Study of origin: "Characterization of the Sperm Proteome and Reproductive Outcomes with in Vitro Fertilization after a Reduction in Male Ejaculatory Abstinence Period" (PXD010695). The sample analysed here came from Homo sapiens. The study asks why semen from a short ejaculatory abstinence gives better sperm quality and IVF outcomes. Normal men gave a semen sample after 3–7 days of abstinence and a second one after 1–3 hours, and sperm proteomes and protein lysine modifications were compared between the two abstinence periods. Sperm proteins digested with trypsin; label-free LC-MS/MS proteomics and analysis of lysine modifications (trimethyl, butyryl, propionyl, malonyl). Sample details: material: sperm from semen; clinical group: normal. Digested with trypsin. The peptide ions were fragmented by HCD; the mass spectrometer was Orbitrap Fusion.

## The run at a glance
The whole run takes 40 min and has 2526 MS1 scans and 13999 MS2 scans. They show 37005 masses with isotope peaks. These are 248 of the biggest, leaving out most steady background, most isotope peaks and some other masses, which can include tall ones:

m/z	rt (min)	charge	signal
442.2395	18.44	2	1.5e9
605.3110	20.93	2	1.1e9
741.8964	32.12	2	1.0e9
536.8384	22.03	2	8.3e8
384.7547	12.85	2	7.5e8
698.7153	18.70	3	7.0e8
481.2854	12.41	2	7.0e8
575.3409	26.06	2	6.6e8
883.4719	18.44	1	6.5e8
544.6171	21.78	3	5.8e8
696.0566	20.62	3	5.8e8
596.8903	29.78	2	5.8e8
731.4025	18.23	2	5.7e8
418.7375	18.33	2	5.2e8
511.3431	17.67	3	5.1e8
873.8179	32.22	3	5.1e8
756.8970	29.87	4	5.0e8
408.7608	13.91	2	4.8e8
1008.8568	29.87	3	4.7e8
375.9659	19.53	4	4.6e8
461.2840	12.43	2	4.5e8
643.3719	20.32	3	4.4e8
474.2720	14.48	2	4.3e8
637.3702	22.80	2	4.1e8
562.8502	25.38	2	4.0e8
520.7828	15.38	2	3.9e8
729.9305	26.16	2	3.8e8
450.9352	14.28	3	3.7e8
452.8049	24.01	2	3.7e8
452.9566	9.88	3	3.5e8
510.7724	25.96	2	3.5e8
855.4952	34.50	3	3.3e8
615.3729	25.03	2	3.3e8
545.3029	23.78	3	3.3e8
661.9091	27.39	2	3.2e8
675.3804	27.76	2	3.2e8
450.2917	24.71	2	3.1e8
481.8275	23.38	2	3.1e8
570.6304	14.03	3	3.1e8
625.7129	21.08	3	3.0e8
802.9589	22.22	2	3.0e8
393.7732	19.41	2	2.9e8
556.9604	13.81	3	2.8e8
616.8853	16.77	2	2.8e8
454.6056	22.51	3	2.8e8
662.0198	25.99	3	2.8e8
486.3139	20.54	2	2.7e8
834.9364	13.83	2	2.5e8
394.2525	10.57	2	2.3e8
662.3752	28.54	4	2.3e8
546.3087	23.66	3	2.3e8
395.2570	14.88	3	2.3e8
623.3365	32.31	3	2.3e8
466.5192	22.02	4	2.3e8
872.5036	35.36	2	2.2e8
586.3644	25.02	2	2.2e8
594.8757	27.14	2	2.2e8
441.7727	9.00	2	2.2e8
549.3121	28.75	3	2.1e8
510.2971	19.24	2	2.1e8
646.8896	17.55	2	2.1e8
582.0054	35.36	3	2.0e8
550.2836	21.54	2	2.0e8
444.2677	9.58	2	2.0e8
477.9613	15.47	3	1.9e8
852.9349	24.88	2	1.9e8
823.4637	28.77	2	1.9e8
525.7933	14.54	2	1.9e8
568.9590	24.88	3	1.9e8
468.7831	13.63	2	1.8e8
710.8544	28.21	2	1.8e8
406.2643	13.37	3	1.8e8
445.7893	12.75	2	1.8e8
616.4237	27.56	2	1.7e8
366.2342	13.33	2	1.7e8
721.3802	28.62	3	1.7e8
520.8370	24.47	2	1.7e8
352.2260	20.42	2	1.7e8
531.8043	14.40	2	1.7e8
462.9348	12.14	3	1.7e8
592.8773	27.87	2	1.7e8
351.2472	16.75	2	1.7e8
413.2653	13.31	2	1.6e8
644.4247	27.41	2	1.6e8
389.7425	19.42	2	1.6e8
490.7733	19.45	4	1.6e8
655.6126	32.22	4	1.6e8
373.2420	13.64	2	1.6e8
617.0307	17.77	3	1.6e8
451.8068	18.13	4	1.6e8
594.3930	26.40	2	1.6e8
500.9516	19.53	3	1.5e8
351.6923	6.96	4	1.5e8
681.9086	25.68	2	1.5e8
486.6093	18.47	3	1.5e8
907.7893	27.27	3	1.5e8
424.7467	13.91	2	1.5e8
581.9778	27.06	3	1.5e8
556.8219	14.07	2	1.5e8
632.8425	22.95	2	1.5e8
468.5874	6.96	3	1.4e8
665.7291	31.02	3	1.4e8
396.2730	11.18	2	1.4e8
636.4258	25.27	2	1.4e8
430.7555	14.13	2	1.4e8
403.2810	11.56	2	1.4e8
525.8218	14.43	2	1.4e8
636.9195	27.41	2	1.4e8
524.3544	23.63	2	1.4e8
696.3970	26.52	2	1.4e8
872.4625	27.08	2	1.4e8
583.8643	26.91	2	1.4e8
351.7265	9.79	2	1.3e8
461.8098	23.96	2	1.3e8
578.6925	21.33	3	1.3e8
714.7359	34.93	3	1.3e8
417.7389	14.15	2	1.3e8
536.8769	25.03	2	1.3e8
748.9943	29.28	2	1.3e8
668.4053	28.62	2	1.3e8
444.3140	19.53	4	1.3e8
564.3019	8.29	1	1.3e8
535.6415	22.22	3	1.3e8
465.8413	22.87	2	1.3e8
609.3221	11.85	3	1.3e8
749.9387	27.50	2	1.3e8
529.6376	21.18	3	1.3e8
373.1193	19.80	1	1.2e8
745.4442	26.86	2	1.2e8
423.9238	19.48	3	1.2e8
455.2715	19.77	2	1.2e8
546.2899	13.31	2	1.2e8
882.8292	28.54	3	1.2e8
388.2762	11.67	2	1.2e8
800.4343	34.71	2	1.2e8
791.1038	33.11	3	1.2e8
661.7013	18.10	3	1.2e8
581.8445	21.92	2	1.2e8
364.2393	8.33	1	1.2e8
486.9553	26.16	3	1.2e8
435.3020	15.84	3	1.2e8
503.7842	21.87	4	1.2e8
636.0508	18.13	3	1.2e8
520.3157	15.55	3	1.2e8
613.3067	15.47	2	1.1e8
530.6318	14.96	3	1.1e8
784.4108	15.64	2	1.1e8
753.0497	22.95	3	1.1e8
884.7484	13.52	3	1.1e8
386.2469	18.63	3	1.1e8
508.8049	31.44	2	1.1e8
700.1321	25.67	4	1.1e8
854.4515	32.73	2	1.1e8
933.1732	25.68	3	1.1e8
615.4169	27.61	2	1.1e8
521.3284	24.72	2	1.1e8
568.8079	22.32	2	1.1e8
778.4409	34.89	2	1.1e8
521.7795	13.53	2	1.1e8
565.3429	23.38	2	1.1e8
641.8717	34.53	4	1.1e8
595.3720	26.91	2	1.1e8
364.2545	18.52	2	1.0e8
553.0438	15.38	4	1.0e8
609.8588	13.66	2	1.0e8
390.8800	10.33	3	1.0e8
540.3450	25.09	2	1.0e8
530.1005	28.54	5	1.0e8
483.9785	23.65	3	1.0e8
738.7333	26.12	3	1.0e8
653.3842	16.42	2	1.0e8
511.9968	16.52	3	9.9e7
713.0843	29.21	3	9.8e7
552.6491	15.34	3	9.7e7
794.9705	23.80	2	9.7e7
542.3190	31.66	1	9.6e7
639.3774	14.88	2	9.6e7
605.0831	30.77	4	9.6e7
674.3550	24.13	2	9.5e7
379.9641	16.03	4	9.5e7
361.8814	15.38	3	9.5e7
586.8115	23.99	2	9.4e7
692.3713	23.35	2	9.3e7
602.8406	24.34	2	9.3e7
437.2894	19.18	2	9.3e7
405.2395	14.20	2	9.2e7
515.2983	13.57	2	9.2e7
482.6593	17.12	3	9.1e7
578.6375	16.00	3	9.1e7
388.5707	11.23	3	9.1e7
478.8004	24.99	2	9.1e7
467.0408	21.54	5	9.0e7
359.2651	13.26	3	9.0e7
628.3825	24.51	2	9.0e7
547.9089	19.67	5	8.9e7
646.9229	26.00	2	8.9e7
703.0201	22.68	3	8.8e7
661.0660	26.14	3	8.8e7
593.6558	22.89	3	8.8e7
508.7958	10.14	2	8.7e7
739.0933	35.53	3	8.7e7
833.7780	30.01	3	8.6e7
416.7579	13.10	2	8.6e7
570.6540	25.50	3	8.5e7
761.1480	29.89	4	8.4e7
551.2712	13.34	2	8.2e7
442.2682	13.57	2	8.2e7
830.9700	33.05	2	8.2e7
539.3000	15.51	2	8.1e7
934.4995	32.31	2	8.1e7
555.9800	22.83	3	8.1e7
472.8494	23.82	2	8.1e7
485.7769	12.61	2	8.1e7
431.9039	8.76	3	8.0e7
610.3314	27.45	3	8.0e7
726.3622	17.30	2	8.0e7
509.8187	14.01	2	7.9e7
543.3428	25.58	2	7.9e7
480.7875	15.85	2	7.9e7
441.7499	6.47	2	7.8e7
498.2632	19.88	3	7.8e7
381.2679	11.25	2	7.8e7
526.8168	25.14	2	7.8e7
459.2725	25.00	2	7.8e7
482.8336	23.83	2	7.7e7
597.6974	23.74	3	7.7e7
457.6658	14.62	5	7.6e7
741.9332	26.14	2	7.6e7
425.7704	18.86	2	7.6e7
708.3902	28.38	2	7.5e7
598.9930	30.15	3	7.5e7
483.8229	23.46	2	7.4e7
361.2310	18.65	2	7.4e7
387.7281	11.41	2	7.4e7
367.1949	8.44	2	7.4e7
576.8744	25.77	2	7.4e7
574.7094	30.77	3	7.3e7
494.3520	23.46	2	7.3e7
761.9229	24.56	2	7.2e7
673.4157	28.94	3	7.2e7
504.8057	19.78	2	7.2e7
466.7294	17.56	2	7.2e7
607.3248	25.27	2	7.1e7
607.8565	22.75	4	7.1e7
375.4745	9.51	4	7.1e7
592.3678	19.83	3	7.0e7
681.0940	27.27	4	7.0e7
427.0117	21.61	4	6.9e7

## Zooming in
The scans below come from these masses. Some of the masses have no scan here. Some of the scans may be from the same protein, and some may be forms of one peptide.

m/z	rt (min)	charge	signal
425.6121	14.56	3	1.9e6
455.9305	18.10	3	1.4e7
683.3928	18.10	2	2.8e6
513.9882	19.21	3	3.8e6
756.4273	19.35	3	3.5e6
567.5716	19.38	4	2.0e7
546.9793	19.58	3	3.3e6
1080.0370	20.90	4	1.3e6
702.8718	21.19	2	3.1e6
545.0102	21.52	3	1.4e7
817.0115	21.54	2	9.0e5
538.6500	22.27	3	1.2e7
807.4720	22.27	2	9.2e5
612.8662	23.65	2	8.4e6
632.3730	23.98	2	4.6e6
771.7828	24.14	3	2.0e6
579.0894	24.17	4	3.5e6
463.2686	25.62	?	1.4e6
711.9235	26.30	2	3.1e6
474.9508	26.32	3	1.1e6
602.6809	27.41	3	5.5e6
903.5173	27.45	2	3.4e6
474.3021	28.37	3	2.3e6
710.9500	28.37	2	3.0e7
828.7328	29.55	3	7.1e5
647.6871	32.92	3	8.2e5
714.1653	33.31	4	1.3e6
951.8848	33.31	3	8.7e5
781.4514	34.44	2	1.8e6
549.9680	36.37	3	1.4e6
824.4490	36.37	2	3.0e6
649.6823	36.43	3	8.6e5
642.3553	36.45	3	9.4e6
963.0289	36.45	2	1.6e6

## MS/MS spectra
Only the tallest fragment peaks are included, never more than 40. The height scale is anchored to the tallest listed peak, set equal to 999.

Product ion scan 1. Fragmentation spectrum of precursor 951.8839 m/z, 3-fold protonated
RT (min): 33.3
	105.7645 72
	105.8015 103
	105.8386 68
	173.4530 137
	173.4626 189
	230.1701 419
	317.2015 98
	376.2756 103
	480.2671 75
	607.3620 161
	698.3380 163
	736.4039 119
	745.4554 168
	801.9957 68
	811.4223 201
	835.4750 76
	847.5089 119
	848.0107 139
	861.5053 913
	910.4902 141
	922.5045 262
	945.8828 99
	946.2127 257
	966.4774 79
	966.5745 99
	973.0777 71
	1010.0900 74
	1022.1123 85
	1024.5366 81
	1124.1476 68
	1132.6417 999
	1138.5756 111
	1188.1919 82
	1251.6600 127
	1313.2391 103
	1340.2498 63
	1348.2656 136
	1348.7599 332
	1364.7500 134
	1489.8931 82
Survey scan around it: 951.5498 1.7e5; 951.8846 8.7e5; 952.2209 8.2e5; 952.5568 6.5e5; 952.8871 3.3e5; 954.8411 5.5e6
Likeliest peptide: (+229.16)-SYSMIVNNLLK(+229.16)PISVEGSSK(+229.16) [confident]
Interpreted peaks:
230.1701	whole tag
317.2015	b(1)
376.2756	y(1)
480.2671	b(2)
607.3620	y(4)
698.3380	b(4)
736.4039	y(5)
745.4554	y(10)++
801.9957	y(11)++
811.4223	b(5)
835.4750	y(6)
861.5053	b(11)++
910.4902	b(6)
922.5045	y(7)
945.8828	precursor-H2O+++
946.2127	precursor-NH3+++
966.5745	b(13)++
1010.0900	b(14)++
1022.1123	y(15)++
1024.5366	b(7)
1124.1476	b(16)++
1132.6417	y(9)
1138.5756	b(8)
1251.6600	b(9)
1364.7500	b(10)
1489.8931	y(10)

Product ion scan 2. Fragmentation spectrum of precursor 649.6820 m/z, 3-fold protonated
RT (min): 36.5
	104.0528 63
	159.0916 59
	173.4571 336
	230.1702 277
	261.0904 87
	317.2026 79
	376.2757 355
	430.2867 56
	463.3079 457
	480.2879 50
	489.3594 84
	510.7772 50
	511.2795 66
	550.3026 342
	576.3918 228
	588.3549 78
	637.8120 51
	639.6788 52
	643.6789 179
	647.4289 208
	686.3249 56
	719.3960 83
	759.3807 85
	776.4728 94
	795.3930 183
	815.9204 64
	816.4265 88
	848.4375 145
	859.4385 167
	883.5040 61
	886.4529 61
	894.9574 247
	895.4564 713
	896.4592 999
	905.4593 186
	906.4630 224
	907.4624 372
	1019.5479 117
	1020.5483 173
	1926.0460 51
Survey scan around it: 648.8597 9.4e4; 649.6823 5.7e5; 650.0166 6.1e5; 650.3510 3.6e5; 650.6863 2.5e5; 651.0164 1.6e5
Likeliest peptide: (+229.16)-SISAMEGIMEALSK(+229.16) + a sodium ion in place of a proton (+21.982 Da) (site open) [probable]
Interpreted peaks:
104.0528	immonium M
230.1702	whole tag
317.2026	b(1)
376.2757	y(1)
430.2867	b(2)
463.3079	y(2)
550.3026	y(8)++
576.3918	y(3)
588.3549	b(4)
643.6789	precursor-H2O+++
647.4289	y(4)
719.3960	b(5)
759.3807	y(12)++
815.9204	y(13)++
816.4265	y(13)++ M+1
848.4375	b(6)
905.4593	b(7)

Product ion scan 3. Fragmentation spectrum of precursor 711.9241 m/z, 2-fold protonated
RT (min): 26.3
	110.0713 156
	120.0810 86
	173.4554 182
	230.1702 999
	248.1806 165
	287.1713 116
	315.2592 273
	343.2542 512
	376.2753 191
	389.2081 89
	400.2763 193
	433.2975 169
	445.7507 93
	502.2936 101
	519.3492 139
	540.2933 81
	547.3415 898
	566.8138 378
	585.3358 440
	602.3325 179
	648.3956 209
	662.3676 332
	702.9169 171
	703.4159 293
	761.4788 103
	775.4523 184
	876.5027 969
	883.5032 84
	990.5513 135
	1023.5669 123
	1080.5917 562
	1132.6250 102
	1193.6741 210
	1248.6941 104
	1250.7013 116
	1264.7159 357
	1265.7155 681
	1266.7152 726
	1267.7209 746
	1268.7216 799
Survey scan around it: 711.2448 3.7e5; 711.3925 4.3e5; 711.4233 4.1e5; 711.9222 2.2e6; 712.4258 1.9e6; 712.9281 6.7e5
Likeliest peptide: (+229.16)-LGFTIDNGK(+229.16) [confident]
Interpreted peaks:
120.0810	immonium F
230.1702	whole tag
315.2592	a(1)
343.2542	b(1)
376.2753	y(1)
400.2763	b(2)
433.2975	y(2)
519.3492	a(3)
547.3415	b(3)
648.3956	b(4)
662.3676	y(4)
702.9169	precursor-H2O++
703.4159	precursor-NH3++
761.4788	b(5)
775.4523	y(5)
876.5027	b(6)
990.5513	b(7)
1023.5669	y(7)
1080.5917	y(8)

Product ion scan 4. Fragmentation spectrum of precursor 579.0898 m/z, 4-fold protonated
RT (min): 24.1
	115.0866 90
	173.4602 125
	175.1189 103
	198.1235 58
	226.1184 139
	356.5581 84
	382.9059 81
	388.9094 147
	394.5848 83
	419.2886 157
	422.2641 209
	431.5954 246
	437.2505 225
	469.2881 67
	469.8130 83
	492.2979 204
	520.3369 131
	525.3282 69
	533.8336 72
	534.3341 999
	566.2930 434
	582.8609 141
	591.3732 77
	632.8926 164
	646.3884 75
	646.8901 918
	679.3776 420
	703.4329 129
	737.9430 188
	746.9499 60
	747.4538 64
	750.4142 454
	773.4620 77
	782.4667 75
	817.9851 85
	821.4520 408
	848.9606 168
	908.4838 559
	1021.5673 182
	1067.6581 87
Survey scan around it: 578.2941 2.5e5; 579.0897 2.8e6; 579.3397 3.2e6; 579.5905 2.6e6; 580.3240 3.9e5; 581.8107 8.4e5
Likeliest peptide: (+229.16)-K(+229.16)IHTEPQLSAALEYVR [confident]
Interpreted peaks:
175.1189	y(1)
198.1235	int. PQ-CO
226.1184	int. PQ
356.5581	b(5)+++
388.9094	b(6)+++
419.2886	b(3)++
431.5954	b(7)+++
437.2505	y(3)
469.2881	b(8)+++
469.8130	b(4)++
525.3282	b(5)-H2O++
534.3341	b(5)++
566.2930	y(4)
582.8609	b(6)++
646.8901	b(7)++
679.3776	y(5)
703.4329	b(8)++
737.9430	b(9)-H2O++
746.9499	b(9)++
747.4538	b(9)++ M+1
750.4142	y(6)
773.4620	b(10)-H2O++
782.4667	b(10)++
817.9851	b(11)++
821.4520	y(7)
908.4838	y(8)
1021.5673	y(9)
1067.6581	b(5)

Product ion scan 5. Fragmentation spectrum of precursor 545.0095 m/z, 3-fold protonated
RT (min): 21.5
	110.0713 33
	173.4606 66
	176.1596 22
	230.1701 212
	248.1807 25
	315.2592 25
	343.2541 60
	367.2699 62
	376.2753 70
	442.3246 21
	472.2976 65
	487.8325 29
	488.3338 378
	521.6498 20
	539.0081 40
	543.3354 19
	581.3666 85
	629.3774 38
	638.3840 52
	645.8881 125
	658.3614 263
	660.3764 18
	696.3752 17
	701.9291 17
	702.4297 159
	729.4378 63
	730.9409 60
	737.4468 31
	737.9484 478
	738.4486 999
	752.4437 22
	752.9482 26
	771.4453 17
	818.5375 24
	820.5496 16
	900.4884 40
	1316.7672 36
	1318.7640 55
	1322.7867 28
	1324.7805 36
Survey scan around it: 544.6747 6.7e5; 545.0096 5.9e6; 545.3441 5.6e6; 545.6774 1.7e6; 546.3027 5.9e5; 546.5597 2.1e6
Likeliest peptide: (+229.16)-LEADLEK(+229.16)K(+229.16) [confident]
Interpreted peaks:
230.1701	whole tag
315.2592	a(1)
343.2541	b(1)
367.2699	y(2)++
376.2753	y(1)
472.2976	b(2)
488.3338	y(4)++
539.0081	precursor-H2O+++
543.3354	b(3)
581.3666	y(6)++
629.3774	b(7)++
645.8881	y(7)++
658.3614	b(4)
771.4453	b(5)
900.4884	b(6)

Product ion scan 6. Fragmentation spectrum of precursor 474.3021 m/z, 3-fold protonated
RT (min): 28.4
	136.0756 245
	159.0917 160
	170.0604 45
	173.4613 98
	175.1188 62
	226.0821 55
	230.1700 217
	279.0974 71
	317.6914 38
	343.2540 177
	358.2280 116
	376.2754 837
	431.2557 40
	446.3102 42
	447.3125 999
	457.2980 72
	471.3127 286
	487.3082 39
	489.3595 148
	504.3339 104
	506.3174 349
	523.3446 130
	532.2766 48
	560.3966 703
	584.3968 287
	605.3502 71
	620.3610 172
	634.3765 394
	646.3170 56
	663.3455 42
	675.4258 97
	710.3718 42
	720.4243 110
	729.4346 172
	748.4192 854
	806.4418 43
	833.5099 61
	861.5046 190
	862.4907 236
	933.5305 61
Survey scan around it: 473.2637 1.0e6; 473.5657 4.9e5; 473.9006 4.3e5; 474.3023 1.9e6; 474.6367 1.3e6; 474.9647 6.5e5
Likeliest peptide: (+229.16)-LYQNLLAK(+229.16) [confident]
Interpreted peaks:
136.0756	immonium Y
230.1700	whole tag
343.2540	b(1)
376.2754	y(1)
447.3125	y(2)
506.3174	b(2)
560.3966	y(3)
634.3765	b(3)
720.4243	a(4)
748.4192	b(4)
833.5099	a(5)
861.5046	b(5)

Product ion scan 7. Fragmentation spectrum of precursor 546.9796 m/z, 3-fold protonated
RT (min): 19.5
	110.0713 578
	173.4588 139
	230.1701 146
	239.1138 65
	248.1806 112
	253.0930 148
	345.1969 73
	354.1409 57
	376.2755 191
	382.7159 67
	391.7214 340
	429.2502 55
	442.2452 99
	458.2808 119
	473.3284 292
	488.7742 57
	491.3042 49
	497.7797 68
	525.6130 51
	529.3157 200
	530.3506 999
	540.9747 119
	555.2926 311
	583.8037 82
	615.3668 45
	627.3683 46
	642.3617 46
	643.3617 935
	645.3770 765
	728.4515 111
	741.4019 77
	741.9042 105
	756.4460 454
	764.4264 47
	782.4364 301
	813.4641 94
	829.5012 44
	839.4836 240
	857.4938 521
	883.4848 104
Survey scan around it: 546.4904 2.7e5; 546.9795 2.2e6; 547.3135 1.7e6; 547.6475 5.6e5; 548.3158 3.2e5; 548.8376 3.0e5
Likeliest peptide: (+229.16)-DLANITHDGPK(+229.16) [confident]
Interpreted peaks:
110.0713	immonium H
230.1701	whole tag
239.1138	int. TH
253.0930	int. HD
345.1969	b(1)
354.1409	int. THD
376.2755	y(1)
382.7159	y(5)-H2O++
391.7214	y(5)++
442.2452	y(6)++
458.2808	b(2)
473.3284	y(2)
488.7742	b(7)-H2O++
497.7797	b(7)++
529.3157	b(3)
530.3506	y(3)
540.9747	precursor-H2O+++
555.2926	b(8)++
583.8037	b(9)++
615.3668	a(4)
627.3683	y(4)-H2O
643.3617	b(4)
645.3770	y(4)
728.4515	a(5)
756.4460	b(5)
764.4264	y(5)-H2O
782.4364	y(5)
829.5012	a(6)
839.4836	b(6)-H2O
857.4938	b(6)
883.4848	y(6)

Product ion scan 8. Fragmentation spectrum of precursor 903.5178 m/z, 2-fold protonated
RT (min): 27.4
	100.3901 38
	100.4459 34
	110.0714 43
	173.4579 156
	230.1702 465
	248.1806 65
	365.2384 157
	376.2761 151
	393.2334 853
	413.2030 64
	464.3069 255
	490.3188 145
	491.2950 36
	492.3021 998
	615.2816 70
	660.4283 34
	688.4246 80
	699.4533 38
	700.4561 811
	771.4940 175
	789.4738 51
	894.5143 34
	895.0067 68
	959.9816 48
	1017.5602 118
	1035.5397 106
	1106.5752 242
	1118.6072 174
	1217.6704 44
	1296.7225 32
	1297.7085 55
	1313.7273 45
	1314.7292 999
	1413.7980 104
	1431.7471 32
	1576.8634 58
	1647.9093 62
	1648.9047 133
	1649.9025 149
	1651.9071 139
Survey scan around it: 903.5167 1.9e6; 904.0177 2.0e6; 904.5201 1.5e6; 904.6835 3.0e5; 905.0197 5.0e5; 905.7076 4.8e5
Likeliest peptide: (+229.16)-YVPVTDMAPLNK(+229.16) [confident]
Interpreted peaks:
230.1702	whole tag
365.2384	a(1)
376.2761	y(1)
393.2334	b(1)
413.2030	int. PVTD
464.3069	a(2)
490.3188	y(2)
492.3021	b(2)
615.2816	int. PVTDMA
660.4283	a(4)
688.4246	b(4)
700.4561	y(4)
771.4940	y(5)
789.4738	b(5)
894.5143	precursor-H2O++
895.0067	precursor-NH3++
1017.5602	y(7)
1035.5397	b(7)
1106.5752	b(8)
1118.6072	y(8)
1217.6704	y(9)
1296.7225	y(10)-H2O
1297.7085	y(10)-NH3
1314.7292	y(10)
1413.7980	y(11)

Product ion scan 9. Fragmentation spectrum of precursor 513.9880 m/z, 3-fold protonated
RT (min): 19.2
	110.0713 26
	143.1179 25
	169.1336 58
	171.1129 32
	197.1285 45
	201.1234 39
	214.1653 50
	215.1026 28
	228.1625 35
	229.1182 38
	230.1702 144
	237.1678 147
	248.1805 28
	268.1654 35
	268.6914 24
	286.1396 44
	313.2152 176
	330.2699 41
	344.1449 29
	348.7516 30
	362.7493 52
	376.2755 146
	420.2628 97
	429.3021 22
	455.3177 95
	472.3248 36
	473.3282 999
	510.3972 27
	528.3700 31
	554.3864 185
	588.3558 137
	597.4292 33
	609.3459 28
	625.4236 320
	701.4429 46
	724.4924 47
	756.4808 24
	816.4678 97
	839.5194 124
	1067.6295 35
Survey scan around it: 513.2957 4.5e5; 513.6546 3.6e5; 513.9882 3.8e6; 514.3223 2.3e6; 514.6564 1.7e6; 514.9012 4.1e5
Likeliest peptide: K(+229.16)PVAVDLDPK(+229.16) [probable]
Interpreted peaks:
143.1179	int. VA-CO
169.1336	int. PV-CO
171.1129	int. VA
197.1285	int. PV
201.1234	int. DL-CO
215.1026	int. VD
228.1625	b(2)++
229.1182	int. DL
230.1702	whole tag
237.1678	y(2)++
268.1654	int. PVA
268.6914	b(3)-H2O++
286.1396	int. AVD
313.2152	b(4)++
330.2699	a(1)
344.1449	int. DLD
362.7493	b(5)++
376.2755	y(1)
420.2628	b(6)++
455.3177	b(2)
473.3282	y(2)
554.3864	b(3)
588.3558	y(3)
597.4292	a(4)
625.4236	b(4)
701.4429	y(4)
724.4924	b(5)
816.4678	y(5)
839.5194	b(6)
1067.6295	b(8)

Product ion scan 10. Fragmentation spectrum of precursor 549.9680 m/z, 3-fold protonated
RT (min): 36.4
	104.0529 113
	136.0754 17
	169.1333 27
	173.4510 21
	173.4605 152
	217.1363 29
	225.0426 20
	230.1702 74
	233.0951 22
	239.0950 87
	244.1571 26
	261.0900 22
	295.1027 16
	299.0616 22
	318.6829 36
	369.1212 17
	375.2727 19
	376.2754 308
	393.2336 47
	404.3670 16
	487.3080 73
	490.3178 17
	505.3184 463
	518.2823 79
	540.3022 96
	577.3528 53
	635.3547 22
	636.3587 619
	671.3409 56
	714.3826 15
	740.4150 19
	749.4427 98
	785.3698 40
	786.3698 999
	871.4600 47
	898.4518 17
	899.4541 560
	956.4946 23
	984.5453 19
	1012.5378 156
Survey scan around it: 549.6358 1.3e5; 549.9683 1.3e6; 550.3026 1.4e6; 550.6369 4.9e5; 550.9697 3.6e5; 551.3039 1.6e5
Likeliest peptide: (+229.16)-YFMDLLMEK(+229.16) [confident]
Interpreted peaks:
104.0529	immonium M
136.0754	immonium Y
230.1702	whole tag
233.0951	int. ME-CO
244.1571	y(2)-H2O++
261.0900	int. ME
318.6829	y(3)++
376.2754	y(1)
393.2336	b(1)
487.3080	y(2)-H2O
505.3184	y(2)
540.3022	b(2)
636.3587	y(3)
671.3409	b(3)
749.4427	y(4)
786.3698	b(4)
871.4600	a(5)
899.4541	b(5)
984.5453	a(6)
1012.5378	b(6)

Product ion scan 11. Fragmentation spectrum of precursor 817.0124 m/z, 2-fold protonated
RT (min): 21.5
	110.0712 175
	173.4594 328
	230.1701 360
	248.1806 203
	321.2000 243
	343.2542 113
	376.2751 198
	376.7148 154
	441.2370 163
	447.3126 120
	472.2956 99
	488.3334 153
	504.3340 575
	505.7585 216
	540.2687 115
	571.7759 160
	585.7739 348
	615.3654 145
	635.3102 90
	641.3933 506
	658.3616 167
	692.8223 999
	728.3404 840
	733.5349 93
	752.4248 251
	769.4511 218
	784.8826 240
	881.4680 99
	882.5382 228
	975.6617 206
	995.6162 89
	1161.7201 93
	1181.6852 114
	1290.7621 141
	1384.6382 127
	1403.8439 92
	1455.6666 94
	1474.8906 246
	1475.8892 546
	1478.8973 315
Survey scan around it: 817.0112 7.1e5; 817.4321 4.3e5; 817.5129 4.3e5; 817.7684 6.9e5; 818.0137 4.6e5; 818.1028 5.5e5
Same neutral mass as scan 5, in a different charge state and at about the same time. Recurring here: that scan's b(1), b(2), b(4), y(1) and y(4)++.
Likeliest peptide: (+229.16)-LEADLEK(+229.16)K(+229.16) [probable]
Interpreted peaks:
230.1701	whole tag
343.2542	b(1)
376.2751	y(1)
472.2956	b(2)
488.3334	y(4)++
658.3616	b(4)
733.5349	y(2)
975.6617	y(4)
1161.7201	y(6)
1290.7621	y(7)
Another precursor seems to contribute: (+229.16)-GAVTGHEEC(+57.02)VDALLQHGAK(+229.16), charge 3, m/z 817.43; its peaks: y(2) 447.3126, y(3) 504.3340, b(5) 615.3654, y(4) 641.3933, b(6) 752.4248, y(5) 769.4511, b(7) 881.4680, y(6) 882.5382, y(7) 995.6162, y(9) 1181.6852, b(11) 1384.6382, b(12) 1455.6666

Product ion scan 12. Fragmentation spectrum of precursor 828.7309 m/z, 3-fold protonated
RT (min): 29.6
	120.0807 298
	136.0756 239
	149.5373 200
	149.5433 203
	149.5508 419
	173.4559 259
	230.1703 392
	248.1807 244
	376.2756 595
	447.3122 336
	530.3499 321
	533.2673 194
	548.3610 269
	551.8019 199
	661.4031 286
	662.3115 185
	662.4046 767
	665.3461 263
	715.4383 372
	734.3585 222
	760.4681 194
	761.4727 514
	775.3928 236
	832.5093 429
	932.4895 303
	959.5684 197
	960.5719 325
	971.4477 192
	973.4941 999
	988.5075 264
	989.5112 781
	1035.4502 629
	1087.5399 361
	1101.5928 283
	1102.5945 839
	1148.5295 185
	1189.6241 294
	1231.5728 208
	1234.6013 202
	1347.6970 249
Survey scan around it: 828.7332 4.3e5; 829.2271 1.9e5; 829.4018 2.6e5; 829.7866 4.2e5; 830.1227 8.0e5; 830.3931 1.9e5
Likeliest peptide: (+229.16)-M(+15.99)ELDEDGLTFNPTLEVGSDR selected as M+1 [probable]
Interpreted peaks:
120.0807	immonium F
230.1703	whole tag
533.2673	y(5)
662.3115	y(6)
734.3585	b(4)
775.3928	y(7)
971.4477	b(7)-CH4SO
973.4941	y(9)
1035.4502	b(7)
1087.5399	y(10)
1148.5295	b(8)
1231.5728	b(9)-H2O
1234.6013	y(11)

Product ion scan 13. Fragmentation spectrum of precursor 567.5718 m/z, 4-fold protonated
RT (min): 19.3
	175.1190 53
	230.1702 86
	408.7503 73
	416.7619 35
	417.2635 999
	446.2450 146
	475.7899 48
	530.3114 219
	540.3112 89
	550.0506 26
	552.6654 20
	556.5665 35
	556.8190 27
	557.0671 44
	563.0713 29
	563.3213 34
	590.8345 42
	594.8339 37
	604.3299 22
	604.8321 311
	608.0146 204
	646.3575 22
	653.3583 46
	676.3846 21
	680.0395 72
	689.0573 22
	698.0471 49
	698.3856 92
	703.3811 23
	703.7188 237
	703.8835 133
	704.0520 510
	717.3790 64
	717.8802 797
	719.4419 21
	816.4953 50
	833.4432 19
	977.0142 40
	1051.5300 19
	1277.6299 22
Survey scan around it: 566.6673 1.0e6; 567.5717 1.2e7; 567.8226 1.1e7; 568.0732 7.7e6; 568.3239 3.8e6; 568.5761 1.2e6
Likeliest peptide: (+229.16)-TDFK(+229.16)EEPEPGFK(+229.16)R [confident]
Interpreted peaks:
175.1190	y(1)
230.1702	whole tag
408.7503	y(5)-NH3++
417.2635	y(5)++
446.2450	b(2)
475.7899	b(4)++
530.3114	y(7)++
540.3112	b(5)++
563.0713	precursor-H2O++++
563.3213	precursor-H2O++++ M+1
594.8339	y(8)++
604.8321	b(6)++
608.0146	y(11)+++
646.3575	y(12)+++
653.3583	b(7)++
698.3856	b(12)+++
717.8802	b(8)++
719.4419	y(4)-NH3
816.4953	y(5)-NH3

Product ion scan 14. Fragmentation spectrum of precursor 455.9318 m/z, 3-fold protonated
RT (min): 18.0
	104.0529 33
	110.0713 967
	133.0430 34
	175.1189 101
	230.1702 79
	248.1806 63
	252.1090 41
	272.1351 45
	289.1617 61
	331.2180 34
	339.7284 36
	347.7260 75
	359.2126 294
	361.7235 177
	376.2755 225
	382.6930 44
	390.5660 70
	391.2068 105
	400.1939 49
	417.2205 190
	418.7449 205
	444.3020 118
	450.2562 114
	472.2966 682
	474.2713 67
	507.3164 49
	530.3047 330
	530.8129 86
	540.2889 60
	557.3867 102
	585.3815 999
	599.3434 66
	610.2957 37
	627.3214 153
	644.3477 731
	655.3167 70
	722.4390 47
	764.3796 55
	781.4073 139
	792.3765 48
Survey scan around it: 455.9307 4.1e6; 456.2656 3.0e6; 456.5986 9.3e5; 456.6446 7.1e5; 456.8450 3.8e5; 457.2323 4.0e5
Likeliest peptide: (+229.16)-EILHNLQNR [confident]
Interpreted peaks:
110.0713	immonium H
175.1189	y(1)
230.1702	whole tag
252.1090	int. HN
272.1351	y(2)-NH3
289.1617	y(2)
331.2180	a(1)
359.2126	b(1)
361.7235	b(4)++
382.6930	y(6)-NH3++
391.2068	y(6)++
400.1939	y(3)-NH3
417.2205	y(3)
418.7449	b(5)++
444.3020	a(2)
450.2562	precursor-NH3+++
472.2966	b(2)
530.3047	y(4)
557.3867	a(3)
585.3815	b(3)
627.3214	y(5)-NH3
644.3477	y(5)
722.4390	b(4)
764.3796	y(6)-NH3
781.4073	y(6)

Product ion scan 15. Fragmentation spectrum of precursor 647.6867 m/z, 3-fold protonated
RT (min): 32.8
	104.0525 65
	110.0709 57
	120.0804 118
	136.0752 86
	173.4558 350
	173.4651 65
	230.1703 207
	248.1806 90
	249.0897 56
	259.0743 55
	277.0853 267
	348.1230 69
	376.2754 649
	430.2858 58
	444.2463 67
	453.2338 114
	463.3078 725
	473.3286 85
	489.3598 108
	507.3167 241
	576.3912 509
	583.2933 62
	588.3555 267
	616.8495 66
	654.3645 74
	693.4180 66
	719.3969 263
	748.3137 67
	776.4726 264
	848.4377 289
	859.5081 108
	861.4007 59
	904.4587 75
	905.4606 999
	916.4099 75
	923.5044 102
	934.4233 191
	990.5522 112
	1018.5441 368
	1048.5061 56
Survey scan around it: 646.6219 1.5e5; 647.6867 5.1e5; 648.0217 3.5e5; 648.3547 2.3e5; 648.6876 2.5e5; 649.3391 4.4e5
Relative to scan 2, this peptide measures about 5.99 Da lighter. The peaks in common include that scan's b(2), b(4), b(5), b(6), b(7), y(1), y(2) and y(3).
Likeliest peptide: (+229.16)-SISAMEGIM(+15.99)EALSK(+229.16) [confident]
Interpreted peaks:
104.0525	immonium M
230.1703	whole tag
249.0897	int. M(+15.99)E-CO
259.0743	int. M(+15.99)E-H2O
277.0853	int. M(+15.99)E
348.1230	int. M(+15.99)EA
376.2754	y(1)
430.2858	b(2)
463.3078	y(2)
576.3912	y(3)
588.3555	b(4)
719.3969	b(5)
776.4726	y(5)
848.4377	b(6)
859.5081	y(6)-CH4SO
905.4606	b(7)
923.5044	y(6)
990.5522	a(8)
1018.5441	b(8)

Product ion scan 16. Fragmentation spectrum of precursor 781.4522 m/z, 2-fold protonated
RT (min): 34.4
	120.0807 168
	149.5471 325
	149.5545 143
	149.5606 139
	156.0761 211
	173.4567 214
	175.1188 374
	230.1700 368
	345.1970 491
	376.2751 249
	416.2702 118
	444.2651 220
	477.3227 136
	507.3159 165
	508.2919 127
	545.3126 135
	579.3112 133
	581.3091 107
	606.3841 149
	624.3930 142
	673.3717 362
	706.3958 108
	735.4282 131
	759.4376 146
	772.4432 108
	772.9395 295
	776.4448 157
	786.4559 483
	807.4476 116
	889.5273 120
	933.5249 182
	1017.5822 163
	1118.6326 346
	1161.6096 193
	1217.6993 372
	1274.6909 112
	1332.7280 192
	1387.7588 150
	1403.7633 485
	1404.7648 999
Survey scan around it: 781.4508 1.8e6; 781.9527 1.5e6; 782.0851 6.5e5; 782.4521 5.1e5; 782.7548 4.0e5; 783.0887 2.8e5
Likeliest peptide: (+229.16)-DVTQIFNNILR [confident]
Interpreted peaks:
120.0807	immonium F
175.1188	y(1)
230.1700	whole tag
345.1970	b(1)
416.2702	a(2)
444.2651	b(2)
545.3126	b(3)
673.3717	b(4)
772.4432	precursor-H2O++
772.9395	precursor-NH3++
776.4448	y(6)
786.4559	b(5)
889.5273	y(7)
933.5249	b(6)
1017.5822	y(8)
1118.6326	y(9)
1161.6096	b(8)
1217.6993	y(10)
1274.6909	b(9)

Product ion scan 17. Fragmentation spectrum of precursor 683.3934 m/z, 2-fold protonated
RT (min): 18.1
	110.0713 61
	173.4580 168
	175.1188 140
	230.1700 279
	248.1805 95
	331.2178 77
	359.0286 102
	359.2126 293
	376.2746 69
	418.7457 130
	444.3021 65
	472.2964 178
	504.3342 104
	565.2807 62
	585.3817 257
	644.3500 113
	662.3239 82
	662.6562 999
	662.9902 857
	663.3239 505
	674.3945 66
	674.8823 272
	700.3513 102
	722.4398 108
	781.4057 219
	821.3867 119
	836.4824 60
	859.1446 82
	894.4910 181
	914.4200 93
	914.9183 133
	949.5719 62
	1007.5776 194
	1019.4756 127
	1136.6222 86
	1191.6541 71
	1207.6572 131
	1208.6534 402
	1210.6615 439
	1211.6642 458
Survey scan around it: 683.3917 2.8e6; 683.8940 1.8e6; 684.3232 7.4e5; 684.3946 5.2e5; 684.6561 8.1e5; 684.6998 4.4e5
Same neutral mass as scan 14, at another charge and at about the same time. The peaks in common include scan 14's b(1), b(2), b(3), b(4), b(5)++, y(1), y(5) and y(6).
Likeliest peptide: (+229.16)-EILHNLQNR [confident]
Interpreted peaks:
110.0713	immonium H
175.1188	y(1)
230.1700	whole tag
331.2178	a(1)
359.2126	b(1)
418.7457	b(5)++
444.3021	a(2)
472.2964	b(2)
585.3817	b(3)
644.3500	y(5)
674.3945	precursor-H2O++
674.8823	precursor-NH3++
722.4398	b(4)
781.4057	y(6)
836.4824	b(5)
894.4910	y(7)
949.5719	b(6)
1007.5776	y(8)

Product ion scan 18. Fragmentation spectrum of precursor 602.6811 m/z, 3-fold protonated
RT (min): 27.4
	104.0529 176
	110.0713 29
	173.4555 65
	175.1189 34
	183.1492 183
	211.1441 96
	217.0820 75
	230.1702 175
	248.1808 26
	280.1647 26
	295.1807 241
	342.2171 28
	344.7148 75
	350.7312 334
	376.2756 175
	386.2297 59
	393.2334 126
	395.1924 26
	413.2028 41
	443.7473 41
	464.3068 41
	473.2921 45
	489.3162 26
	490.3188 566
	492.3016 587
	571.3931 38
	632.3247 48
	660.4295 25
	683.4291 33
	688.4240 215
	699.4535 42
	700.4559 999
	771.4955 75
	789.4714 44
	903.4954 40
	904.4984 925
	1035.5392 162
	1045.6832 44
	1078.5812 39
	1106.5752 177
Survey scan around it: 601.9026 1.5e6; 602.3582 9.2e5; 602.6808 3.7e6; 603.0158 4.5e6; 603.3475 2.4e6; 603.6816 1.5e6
The same neutral mass as scan 8, in a different charge state and at about the same time. The peaks in common include scan 8's b(4), b(5), b(7), b(8), y(1), y(2), y(4) and y(5).
Likeliest peptide: (+229.16)-YVPVTDMAPLNK(+229.16) [confident]
Interpreted peaks:
104.0529	immonium M
183.1492	int. PL-CO
211.1441	int. PL
217.0820	int. TD
230.1702	whole tag
342.2171	y(4)-NH3++
350.7312	y(4)++
376.2756	y(1)
393.2334	b(1)
413.2028	int. PVTD
464.3068	a(2)
473.2921	y(2)-NH3
490.3188	y(2)
492.3016	b(2)
660.4295	a(4)
683.4291	y(4)-NH3
688.4240	b(4)
700.4559	y(4)
771.4955	y(5)
789.4714	b(5)
904.4984	b(6)
1035.5392	b(7)
1078.5812	a(8)
1106.5752	b(8)

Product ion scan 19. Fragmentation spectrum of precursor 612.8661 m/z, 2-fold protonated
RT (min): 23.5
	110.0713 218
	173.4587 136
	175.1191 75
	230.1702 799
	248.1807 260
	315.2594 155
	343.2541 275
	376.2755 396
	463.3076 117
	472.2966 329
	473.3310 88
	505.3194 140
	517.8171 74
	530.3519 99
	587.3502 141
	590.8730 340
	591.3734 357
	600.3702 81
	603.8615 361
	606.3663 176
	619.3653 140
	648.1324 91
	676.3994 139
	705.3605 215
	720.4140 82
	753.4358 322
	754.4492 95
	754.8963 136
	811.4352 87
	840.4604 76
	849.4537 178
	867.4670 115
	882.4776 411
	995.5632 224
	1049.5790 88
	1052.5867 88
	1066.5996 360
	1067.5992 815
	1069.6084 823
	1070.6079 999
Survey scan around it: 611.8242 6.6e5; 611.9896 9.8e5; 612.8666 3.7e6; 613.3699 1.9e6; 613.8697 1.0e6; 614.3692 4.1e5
Likeliest peptide: unassigned

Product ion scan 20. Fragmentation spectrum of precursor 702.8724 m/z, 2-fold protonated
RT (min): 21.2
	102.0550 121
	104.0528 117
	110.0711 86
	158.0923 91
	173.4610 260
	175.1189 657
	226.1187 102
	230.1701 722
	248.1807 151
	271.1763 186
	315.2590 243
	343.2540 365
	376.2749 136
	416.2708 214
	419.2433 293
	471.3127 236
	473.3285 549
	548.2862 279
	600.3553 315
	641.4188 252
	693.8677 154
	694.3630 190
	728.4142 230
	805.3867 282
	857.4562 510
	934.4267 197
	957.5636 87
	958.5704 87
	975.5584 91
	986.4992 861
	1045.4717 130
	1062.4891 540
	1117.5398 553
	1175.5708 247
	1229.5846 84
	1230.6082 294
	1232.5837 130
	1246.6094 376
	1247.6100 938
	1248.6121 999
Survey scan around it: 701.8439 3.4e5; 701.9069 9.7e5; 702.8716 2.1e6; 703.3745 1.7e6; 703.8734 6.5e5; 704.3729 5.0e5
Likeliest peptide: (+229.16)-LQEQEEMLR [confident]
Interpreted peaks:
102.0550	immonium E
104.0528	immonium M
158.0923	y(1)-NH3
175.1189	y(1)
230.1701	whole tag
271.1763	y(2)-NH3
315.2590	a(1)
343.2540	b(1)
419.2433	y(3)
471.3127	b(2)
548.2862	y(4)
600.3553	b(3)
693.8677	precursor-H2O++
694.3630	precursor-NH3++
728.4142	b(4)
805.3867	y(6)
857.4562	b(5)
934.4267	y(7)
986.4992	b(6)
1062.4891	y(8)
1117.5398	b(7)

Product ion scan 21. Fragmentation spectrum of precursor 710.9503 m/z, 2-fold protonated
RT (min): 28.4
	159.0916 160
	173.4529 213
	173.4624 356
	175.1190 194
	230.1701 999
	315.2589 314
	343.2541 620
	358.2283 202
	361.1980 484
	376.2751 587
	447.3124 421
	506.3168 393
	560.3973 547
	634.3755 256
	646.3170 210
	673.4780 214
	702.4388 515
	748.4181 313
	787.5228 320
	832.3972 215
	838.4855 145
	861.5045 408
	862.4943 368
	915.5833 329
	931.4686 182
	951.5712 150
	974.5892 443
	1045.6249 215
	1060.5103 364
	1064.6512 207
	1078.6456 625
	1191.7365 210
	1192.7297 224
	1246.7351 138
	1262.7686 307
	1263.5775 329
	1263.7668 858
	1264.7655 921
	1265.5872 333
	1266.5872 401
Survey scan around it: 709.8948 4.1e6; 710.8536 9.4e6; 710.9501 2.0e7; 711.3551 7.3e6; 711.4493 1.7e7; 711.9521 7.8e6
Same neutral mass as scan 6, in a different charge state and at about the same time. The peaks in common include that scan's b(1), b(2), b(3), b(4), b(5), y(1), y(2) and y(3).
Likeliest peptide: (+229.16)-LYQNLLAK(+229.16) [confident]
Interpreted peaks:
230.1701	whole tag
315.2589	a(1)
343.2541	b(1)
376.2751	y(1)
447.3124	y(2)
506.3168	b(2)
560.3973	y(3)
634.3755	b(3)
673.4780	y(4)
702.4388	precursor-NH3++
748.4181	b(4)
787.5228	y(5)
861.5045	b(5)
915.5833	y(6)
974.5892	b(6)
1045.6249	b(7)
1078.6456	y(7)
Another precursor seems to contribute: (+229.16)-GMNNWVEWR, charge 2, m/z 710.85; its peaks: y(1) 175.1190, y(2) 361.1980, b(4) 646.3170, b(5) 832.3972, b(6) 931.4686, b(7) 1060.5103

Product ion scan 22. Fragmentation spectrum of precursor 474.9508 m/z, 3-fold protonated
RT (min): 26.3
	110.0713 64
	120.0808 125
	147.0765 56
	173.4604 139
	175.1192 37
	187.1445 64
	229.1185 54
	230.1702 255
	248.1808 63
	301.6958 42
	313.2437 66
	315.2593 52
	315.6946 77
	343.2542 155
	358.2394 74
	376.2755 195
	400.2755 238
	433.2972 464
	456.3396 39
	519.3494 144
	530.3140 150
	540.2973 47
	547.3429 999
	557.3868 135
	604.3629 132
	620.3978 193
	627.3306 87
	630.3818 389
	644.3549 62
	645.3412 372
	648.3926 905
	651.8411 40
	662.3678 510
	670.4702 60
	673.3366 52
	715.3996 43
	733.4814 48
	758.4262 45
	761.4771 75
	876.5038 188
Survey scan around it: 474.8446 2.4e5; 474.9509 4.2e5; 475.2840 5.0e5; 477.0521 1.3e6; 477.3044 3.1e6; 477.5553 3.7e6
The same neutral mass as scan 3, in a different charge state and at about the same time. The peaks in common include that scan's b(2), b(3), b(4), b(5), b(6), y(1), y(2) and y(4).
Likeliest peptide: (+229.16)-LGFTIDNGK(+229.16) [confident]
Interpreted peaks:
120.0808	immonium F
229.1185	int. ID
230.1702	whole tag
315.2593	a(1)
343.2542	b(1)
376.2755	y(1)
400.2755	b(2)
433.2972	y(2)
519.3494	a(3)
530.3140	y(3)-NH3
547.3429	b(3)
620.3978	a(4)
630.3818	b(4)-H2O
644.3549	y(4)-H2O
645.3412	y(4)-NH3
648.3926	b(4)
662.3678	y(4)
733.4814	a(5)
758.4262	y(5)-NH3
761.4771	b(5)
876.5038	b(6)

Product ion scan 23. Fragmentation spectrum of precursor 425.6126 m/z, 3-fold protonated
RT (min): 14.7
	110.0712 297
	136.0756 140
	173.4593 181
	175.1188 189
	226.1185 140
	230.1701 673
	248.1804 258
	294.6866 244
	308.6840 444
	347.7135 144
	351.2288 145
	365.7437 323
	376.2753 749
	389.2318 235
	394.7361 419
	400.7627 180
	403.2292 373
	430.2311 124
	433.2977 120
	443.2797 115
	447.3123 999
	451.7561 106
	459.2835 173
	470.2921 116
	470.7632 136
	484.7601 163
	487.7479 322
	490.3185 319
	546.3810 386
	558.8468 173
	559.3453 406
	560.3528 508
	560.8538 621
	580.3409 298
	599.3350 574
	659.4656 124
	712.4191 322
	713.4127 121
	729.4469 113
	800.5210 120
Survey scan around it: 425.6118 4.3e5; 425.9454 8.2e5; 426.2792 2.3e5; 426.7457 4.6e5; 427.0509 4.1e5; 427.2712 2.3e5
Likeliest peptide: (+229.16)-RTELVAK(+229.16) [confident]
Interpreted peaks:
230.1701	whole tag
308.6840	b(3)++
376.2753	y(1)
447.3123	y(2)
470.2921	b(2)-NH3
546.3810	y(3)
599.3350	b(3)-NH3
659.4656	y(4)
712.4191	b(4)-NH3
729.4469	b(4)

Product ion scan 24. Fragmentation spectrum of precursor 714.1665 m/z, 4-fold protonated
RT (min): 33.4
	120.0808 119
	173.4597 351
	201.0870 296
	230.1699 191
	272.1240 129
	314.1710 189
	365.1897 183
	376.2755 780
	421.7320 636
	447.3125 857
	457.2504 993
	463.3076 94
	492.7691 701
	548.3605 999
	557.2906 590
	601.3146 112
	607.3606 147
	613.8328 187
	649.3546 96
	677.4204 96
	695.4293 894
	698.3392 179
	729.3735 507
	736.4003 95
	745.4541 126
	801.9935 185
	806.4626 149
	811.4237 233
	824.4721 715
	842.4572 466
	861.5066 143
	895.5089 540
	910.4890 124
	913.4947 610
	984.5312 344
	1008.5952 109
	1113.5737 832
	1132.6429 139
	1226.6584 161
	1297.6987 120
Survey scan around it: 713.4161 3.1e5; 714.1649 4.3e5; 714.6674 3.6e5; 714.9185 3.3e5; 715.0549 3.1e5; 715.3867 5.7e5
Same neutral mass as scan 1, at another charge and at about the same time. Recurring here: that scan's b(6), b(11)++, y(1), y(4), y(5), y(9), y(10)++ and y(11)++.
Likeliest peptide: (+229.16)-SYSMIVNNLLK(+229.16)PISVEGSSK(+229.16) [confident]
Interpreted peaks:
230.1699	whole tag
376.2755	y(1)
463.3076	y(2)
607.3606	y(4)
698.3392	b(4)
736.4003	y(5)
745.4541	y(10)++
801.9935	y(11)++
811.4237	b(5)
861.5066	b(11)++
910.4890	b(6)
1132.6429	y(9)

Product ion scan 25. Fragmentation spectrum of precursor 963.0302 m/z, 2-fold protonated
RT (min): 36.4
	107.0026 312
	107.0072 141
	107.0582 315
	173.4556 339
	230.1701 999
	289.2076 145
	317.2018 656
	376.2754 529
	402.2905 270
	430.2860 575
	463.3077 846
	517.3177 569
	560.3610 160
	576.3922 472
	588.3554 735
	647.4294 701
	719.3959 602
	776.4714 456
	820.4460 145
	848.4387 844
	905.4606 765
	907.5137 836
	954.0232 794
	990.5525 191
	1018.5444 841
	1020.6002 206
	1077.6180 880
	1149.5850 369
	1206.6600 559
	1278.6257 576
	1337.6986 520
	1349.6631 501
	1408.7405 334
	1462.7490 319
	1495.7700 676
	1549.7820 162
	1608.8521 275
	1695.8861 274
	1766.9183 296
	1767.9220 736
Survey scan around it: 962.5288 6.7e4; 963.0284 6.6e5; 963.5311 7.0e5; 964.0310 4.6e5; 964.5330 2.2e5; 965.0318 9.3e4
Compared with scan 15, this peptide measures about 15.99 Da lighter. Recurring here: that scan's b(5), b(6), b(7), b(8), y(1), y(2), y(3) and y(5). Moved by the same mass: that scan's y(6) to 907.5137.
Likeliest peptide: (+229.16)-SISAMEGIMEALSK(+229.16) [confident]
Interpreted peaks:
230.1701	whole tag
289.2076	a(1)
317.2018	b(1)
376.2754	y(1)
402.2905	a(2)
430.2860	b(2)
463.3077	y(2)
517.3177	b(3)
560.3610	a(4)
576.3922	y(3)
588.3554	b(4)
647.4294	y(4)
719.3959	b(5)
776.4714	y(5)
820.4460	a(6)
848.4387	b(6)
905.4606	b(7)
907.5137	y(6)
954.0232	precursor-H2O++
990.5525	a(8)
1018.5444	b(8)
1020.6002	y(7)
1077.6180	y(8)
1149.5850	b(9)
1206.6600	y(9)
1278.6257	b(10)
1337.6986	y(10)
1349.6631	b(11)
1408.7405	y(11)
1462.7490	b(12)
1495.7700	y(12)
1549.7820	b(13)
1608.8521	y(13)

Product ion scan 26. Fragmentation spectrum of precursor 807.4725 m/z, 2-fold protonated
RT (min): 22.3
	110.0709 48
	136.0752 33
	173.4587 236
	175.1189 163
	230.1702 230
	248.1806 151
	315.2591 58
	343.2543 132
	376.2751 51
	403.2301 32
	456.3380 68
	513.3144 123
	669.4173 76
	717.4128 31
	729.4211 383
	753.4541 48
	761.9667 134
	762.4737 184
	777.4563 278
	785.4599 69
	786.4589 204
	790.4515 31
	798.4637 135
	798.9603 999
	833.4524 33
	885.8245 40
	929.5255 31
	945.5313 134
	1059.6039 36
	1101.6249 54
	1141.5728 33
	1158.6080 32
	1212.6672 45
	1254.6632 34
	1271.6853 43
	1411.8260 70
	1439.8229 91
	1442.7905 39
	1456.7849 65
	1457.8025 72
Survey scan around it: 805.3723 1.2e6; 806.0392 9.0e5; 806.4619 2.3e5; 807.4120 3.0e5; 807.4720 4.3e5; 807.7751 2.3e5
Likeliest peptide: (+229.16)-LLTC(+57.02)VERPQLR [confident]
Interpreted peaks:
175.1189	y(1)
230.1702	whole tag
315.2591	a(1)
343.2543	b(1)
456.3380	b(2)
513.3144	y(4)
669.4173	y(5)
717.4128	b(4)
798.4637	y(6)
798.9603	precursor-NH3++
945.5313	b(6)
1101.6249	b(7)
1141.5728	y(9)-NH3
1158.6080	y(9)
1254.6632	y(10)-NH3
1271.6853	y(10)
1411.8260	a(10)
1439.8229	b(10)

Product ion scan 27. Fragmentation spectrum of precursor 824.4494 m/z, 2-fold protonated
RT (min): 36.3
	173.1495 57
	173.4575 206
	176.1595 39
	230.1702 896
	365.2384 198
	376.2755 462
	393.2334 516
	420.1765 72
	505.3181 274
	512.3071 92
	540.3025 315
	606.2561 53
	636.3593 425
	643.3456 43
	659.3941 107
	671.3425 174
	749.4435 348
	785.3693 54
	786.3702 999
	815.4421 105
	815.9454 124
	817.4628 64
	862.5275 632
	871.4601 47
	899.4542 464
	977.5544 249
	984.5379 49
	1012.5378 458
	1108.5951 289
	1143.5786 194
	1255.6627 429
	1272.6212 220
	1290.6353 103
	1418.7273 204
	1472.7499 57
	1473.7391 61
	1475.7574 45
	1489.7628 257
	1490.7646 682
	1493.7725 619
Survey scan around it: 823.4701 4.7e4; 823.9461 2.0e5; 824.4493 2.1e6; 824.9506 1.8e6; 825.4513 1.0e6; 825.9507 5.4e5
Same neutral mass as scan 10, in a different charge state and at about the same time. Shared peaks include that scan's b(3), b(4), b(5), b(6), y(1), y(2), y(3) and y(4).
Likeliest peptide: (+229.16)-YFMDLLMEK(+229.16) [confident]
Interpreted peaks:
230.1702	whole tag
365.2384	a(1)
376.2755	y(1)
393.2334	b(1)
505.3181	y(2)
512.3071	a(2)
540.3025	b(2)
636.3593	y(3)
643.3456	a(3)
671.3425	b(3)
749.4435	y(4)
786.3702	b(4)
815.4421	precursor-H2O++
815.9454	precursor-H2O++ M+1
862.5275	y(5)
871.4601	a(5)
899.4542	b(5)
977.5544	y(6)
984.5379	a(6)
1012.5378	b(6)
1108.5951	y(7)
1143.5786	b(7)
1255.6627	y(8)
1272.6212	b(8)

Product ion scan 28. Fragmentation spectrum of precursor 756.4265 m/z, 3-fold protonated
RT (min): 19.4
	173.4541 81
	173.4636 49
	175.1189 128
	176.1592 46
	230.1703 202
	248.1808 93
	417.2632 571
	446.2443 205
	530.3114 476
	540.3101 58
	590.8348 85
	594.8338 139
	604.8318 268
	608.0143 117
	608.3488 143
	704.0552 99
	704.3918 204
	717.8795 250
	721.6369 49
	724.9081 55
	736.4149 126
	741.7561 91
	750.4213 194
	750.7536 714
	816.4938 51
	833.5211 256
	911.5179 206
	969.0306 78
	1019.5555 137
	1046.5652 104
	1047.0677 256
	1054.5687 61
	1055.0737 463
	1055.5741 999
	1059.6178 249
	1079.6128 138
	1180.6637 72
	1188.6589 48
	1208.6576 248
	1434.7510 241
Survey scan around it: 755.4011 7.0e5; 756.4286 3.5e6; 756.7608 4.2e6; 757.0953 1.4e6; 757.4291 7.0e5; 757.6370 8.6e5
The same neutral mass as scan 13, at another charge and at about the same time. Recurring here: scan 13's b(5)++, b(6)++, b(8)++, y(1), y(5)++, y(7)++, y(8)++ and y(11)+++.
Likeliest peptide: (+229.16)-TDFK(+229.16)EEPEPGFK(+229.16)R [confident]
Interpreted peaks:
175.1189	y(1)
230.1703	whole tag
417.2632	y(5)++
446.2443	b(2)
530.3114	y(7)++
540.3101	b(5)++
594.8338	y(8)++
604.8318	b(6)++
608.0143	y(11)+++
608.3488	y(11)+++ M+1
717.8795	b(8)++
750.4213	precursor-H2O+++
750.7536	precursor-NH3+++
816.4938	y(5)-NH3
833.5211	y(5)
911.5179	y(11)++
969.0306	y(12)++
1059.6178	y(7)
1079.6128	b(5)
1180.6637	a(6)
1188.6589	y(8)
1208.6576	b(6)
1434.7510	b(8)

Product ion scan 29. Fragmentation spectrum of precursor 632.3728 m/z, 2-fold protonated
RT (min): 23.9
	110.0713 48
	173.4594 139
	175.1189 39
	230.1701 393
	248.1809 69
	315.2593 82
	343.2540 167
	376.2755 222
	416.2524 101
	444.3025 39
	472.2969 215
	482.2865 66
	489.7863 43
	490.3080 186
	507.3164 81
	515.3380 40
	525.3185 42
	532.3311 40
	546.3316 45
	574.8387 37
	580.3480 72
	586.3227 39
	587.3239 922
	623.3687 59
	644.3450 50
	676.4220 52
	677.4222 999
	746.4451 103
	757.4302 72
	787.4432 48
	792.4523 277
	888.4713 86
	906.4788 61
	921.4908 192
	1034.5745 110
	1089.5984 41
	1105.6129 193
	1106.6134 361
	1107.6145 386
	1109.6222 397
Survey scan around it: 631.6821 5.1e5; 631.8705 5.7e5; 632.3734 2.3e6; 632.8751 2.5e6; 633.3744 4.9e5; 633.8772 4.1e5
Likeliest peptide: (+229.16)-LEN(+0.98)GLMK(+229.16) [confident]
Interpreted peaks:
230.1701	whole tag
315.2593	a(1)
343.2540	b(1)
376.2755	y(1)
444.3025	a(2)
472.2969	b(2)
507.3164	y(2)
587.3239	b(3)
623.3687	precursor-H2O++
644.3450	b(4)
677.4222	y(4)
757.4302	b(5)
792.4523	y(5)
888.4713	b(6)
921.4908	y(6)

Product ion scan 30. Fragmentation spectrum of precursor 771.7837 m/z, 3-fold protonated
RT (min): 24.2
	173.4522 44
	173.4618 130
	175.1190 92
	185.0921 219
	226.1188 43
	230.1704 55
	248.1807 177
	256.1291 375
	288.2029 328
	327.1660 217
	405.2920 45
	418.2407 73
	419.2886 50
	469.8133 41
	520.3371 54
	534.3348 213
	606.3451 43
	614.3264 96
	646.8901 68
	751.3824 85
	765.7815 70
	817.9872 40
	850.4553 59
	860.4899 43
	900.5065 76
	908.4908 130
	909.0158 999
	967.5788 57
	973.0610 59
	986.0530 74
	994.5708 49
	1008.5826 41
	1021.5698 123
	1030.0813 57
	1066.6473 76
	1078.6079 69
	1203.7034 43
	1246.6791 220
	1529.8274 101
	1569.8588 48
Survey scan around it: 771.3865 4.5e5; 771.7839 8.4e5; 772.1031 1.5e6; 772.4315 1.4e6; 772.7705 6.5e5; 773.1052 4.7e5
Same neutral mass as scan 4, in a different charge state and at about the same time. Recurring here: that scan's b(3)++, b(4)++, b(5)++, b(7)++, b(11)++, y(1), y(8) and y(9).
Likeliest peptide: (+229.16)-K(+229.16)IHTEPQLSAALEYVR [probable]
Interpreted peaks:
175.1190	y(1)
230.1704	whole tag
419.2886	b(3)++
469.8133	b(4)++
534.3348	b(5)++
646.8901	b(7)++
765.7815	precursor-H2O+++
817.9872	b(11)++
908.4908	y(8)
1021.5698	y(9)
1246.6791	y(11)

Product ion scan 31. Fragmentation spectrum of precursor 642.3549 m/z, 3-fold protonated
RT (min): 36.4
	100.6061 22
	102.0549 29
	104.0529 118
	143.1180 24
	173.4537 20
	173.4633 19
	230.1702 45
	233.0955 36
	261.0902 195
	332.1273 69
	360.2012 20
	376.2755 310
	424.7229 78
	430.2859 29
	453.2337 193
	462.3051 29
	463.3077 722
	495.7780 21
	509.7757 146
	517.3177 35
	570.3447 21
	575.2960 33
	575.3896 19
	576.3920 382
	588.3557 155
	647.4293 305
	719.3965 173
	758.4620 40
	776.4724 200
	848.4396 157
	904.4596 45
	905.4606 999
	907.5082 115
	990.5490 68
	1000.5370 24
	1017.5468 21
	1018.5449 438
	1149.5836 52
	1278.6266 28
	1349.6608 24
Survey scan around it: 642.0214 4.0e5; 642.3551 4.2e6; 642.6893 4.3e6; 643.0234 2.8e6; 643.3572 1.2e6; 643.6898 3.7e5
The same neutral mass as scan 25, at another charge and at about the same time. The peaks in common include scan 25's b(10), b(11), y(1), y(2), y(3), y(4), y(5) and y(6).
Likeliest peptide: (+229.16)-SISAMEGIMEALSK(+229.16) [confident]
Interpreted peaks:
102.0549	immonium E
104.0529	immonium M
230.1702	whole tag
233.0955	int. ME-CO
261.0902	int. ME
332.1273	int. AME
376.2755	y(1)
430.2859	b(2)
463.3077	y(2)
517.3177	b(3)
570.3447	b(4)-H2O
576.3920	y(3)
588.3557	b(4)
647.4293	y(4)
719.3965	b(5)
758.4620	y(5)-H2O
776.4724	y(5)
848.4396	b(6)
905.4606	b(7)
907.5082	y(6)
990.5490	a(8)
1000.5370	b(8)-H2O
1018.5449	b(8)
1149.5836	b(9)
1278.6266	b(10)
1349.6608	b(11)

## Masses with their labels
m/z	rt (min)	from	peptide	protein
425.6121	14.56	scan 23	(+229.16)-RTELVAK(+229.16)	DNAH17
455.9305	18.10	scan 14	(+229.16)-EILHNLQNR	DNAH17
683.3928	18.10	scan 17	(+229.16)-EILHNLQNR	DNAH17
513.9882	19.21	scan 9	K(+229.16)PVAVDLDPK(+229.16)	DNAH17
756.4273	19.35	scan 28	(+229.16)-TDFK(+229.16)EEPEPGFK(+229.16)R	QARS1
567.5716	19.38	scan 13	(+229.16)-TDFK(+229.16)EEPEPGFK(+229.16)R	QARS1
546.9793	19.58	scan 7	(+229.16)-DLANITHDGPK(+229.16)	DNAH17
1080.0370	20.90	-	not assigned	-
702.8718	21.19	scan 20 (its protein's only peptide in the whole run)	(+229.16)-LQEQEEMLR	GOLGA6A (or a close relative) (rests on one peptide)
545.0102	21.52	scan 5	(+229.16)-LEADLEK(+229.16)K(+229.16)	QARS1
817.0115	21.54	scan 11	(+229.16)-LEADLEK(+229.16)K(+229.16)	QARS1
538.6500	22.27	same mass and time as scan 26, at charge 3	(+229.16)-LLTC(+57.02)VERPQLR	PPP6R1
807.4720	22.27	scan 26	(+229.16)-LLTC(+57.02)VERPQLR	PPP6R1
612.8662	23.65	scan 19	not assigned	-
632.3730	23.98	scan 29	(+229.16)-LEN(+0.98)GLMK(+229.16)	DNAH17
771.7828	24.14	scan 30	(+229.16)-K(+229.16)IHTEPQLSAALEYVR	QARS1
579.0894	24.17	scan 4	(+229.16)-K(+229.16)IHTEPQLSAALEYVR	QARS1
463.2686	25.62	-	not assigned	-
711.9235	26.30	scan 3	(+229.16)-LGFTIDNGK(+229.16)	DNAH17
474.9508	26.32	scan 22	(+229.16)-LGFTIDNGK(+229.16)	DNAH17
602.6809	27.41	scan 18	(+229.16)-YVPVTDMAPLNK(+229.16)	DNAH17
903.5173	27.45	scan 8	(+229.16)-YVPVTDMAPLNK(+229.16)	DNAH17
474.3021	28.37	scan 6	(+229.16)-LYQNLLAK(+229.16)	DNAH17
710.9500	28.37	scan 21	(+229.16)-LYQNLLAK(+229.16)	DNAH17
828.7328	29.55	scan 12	(+229.16)-M(+15.99)ELDEDGLTFNPTLEVGSDR selected as M+1	DNAH17
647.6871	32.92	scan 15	(+229.16)-SISAMEGIM(+15.99)EALSK(+229.16)	DNAH17
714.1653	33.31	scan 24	(+229.16)-SYSMIVNNLLK(+229.16)PISVEGSSK(+229.16)	CACYBP
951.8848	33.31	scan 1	(+229.16)-SYSMIVNNLLK(+229.16)PISVEGSSK(+229.16)	CACYBP
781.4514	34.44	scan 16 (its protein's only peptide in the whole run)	(+229.16)-DVTQIFNNILR	CAB39L (rests on one peptide)
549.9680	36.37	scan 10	(+229.16)-YFMDLLMEK(+229.16)	DNAH17
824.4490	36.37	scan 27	(+229.16)-YFMDLLMEK(+229.16)	DNAH17
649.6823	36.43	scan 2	(+229.16)-SISAMEGIMEALSK(+229.16) with a sodium ion in place of a proton (+21.982 Da) (unlocalised)	DNAH17
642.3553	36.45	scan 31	(+229.16)-SISAMEGIMEALSK(+229.16)	DNAH17
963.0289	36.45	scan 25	(+229.16)-SISAMEGIMEALSK(+229.16)	DNAH17

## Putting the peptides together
- Scans 2, 3, 6, 7, 8, 9, 10, 12, 14, 15, 17, 18, 21, 22, 23, 25, 27, 29 and 31: 11 peptides of Dynein axonemal heavy chain 17 (DNAH17, Q9UFH2). These scans cover residues 773-781, 903-922, 1241-1254, 2151-2160, 2189-2199, 2439-2447, 2744-2755, 3026-3033, 3035-3041, 3045-3051 and 3896-3904 of its 4462 residues.
- Scans 4, 5, 11, 13, 28 and 30: 3 peptides of Glutamine--tRNA ligase (QARS1, P47897). These scans cover residues 80-95, 181-188 and 617-629 of its 775 residues.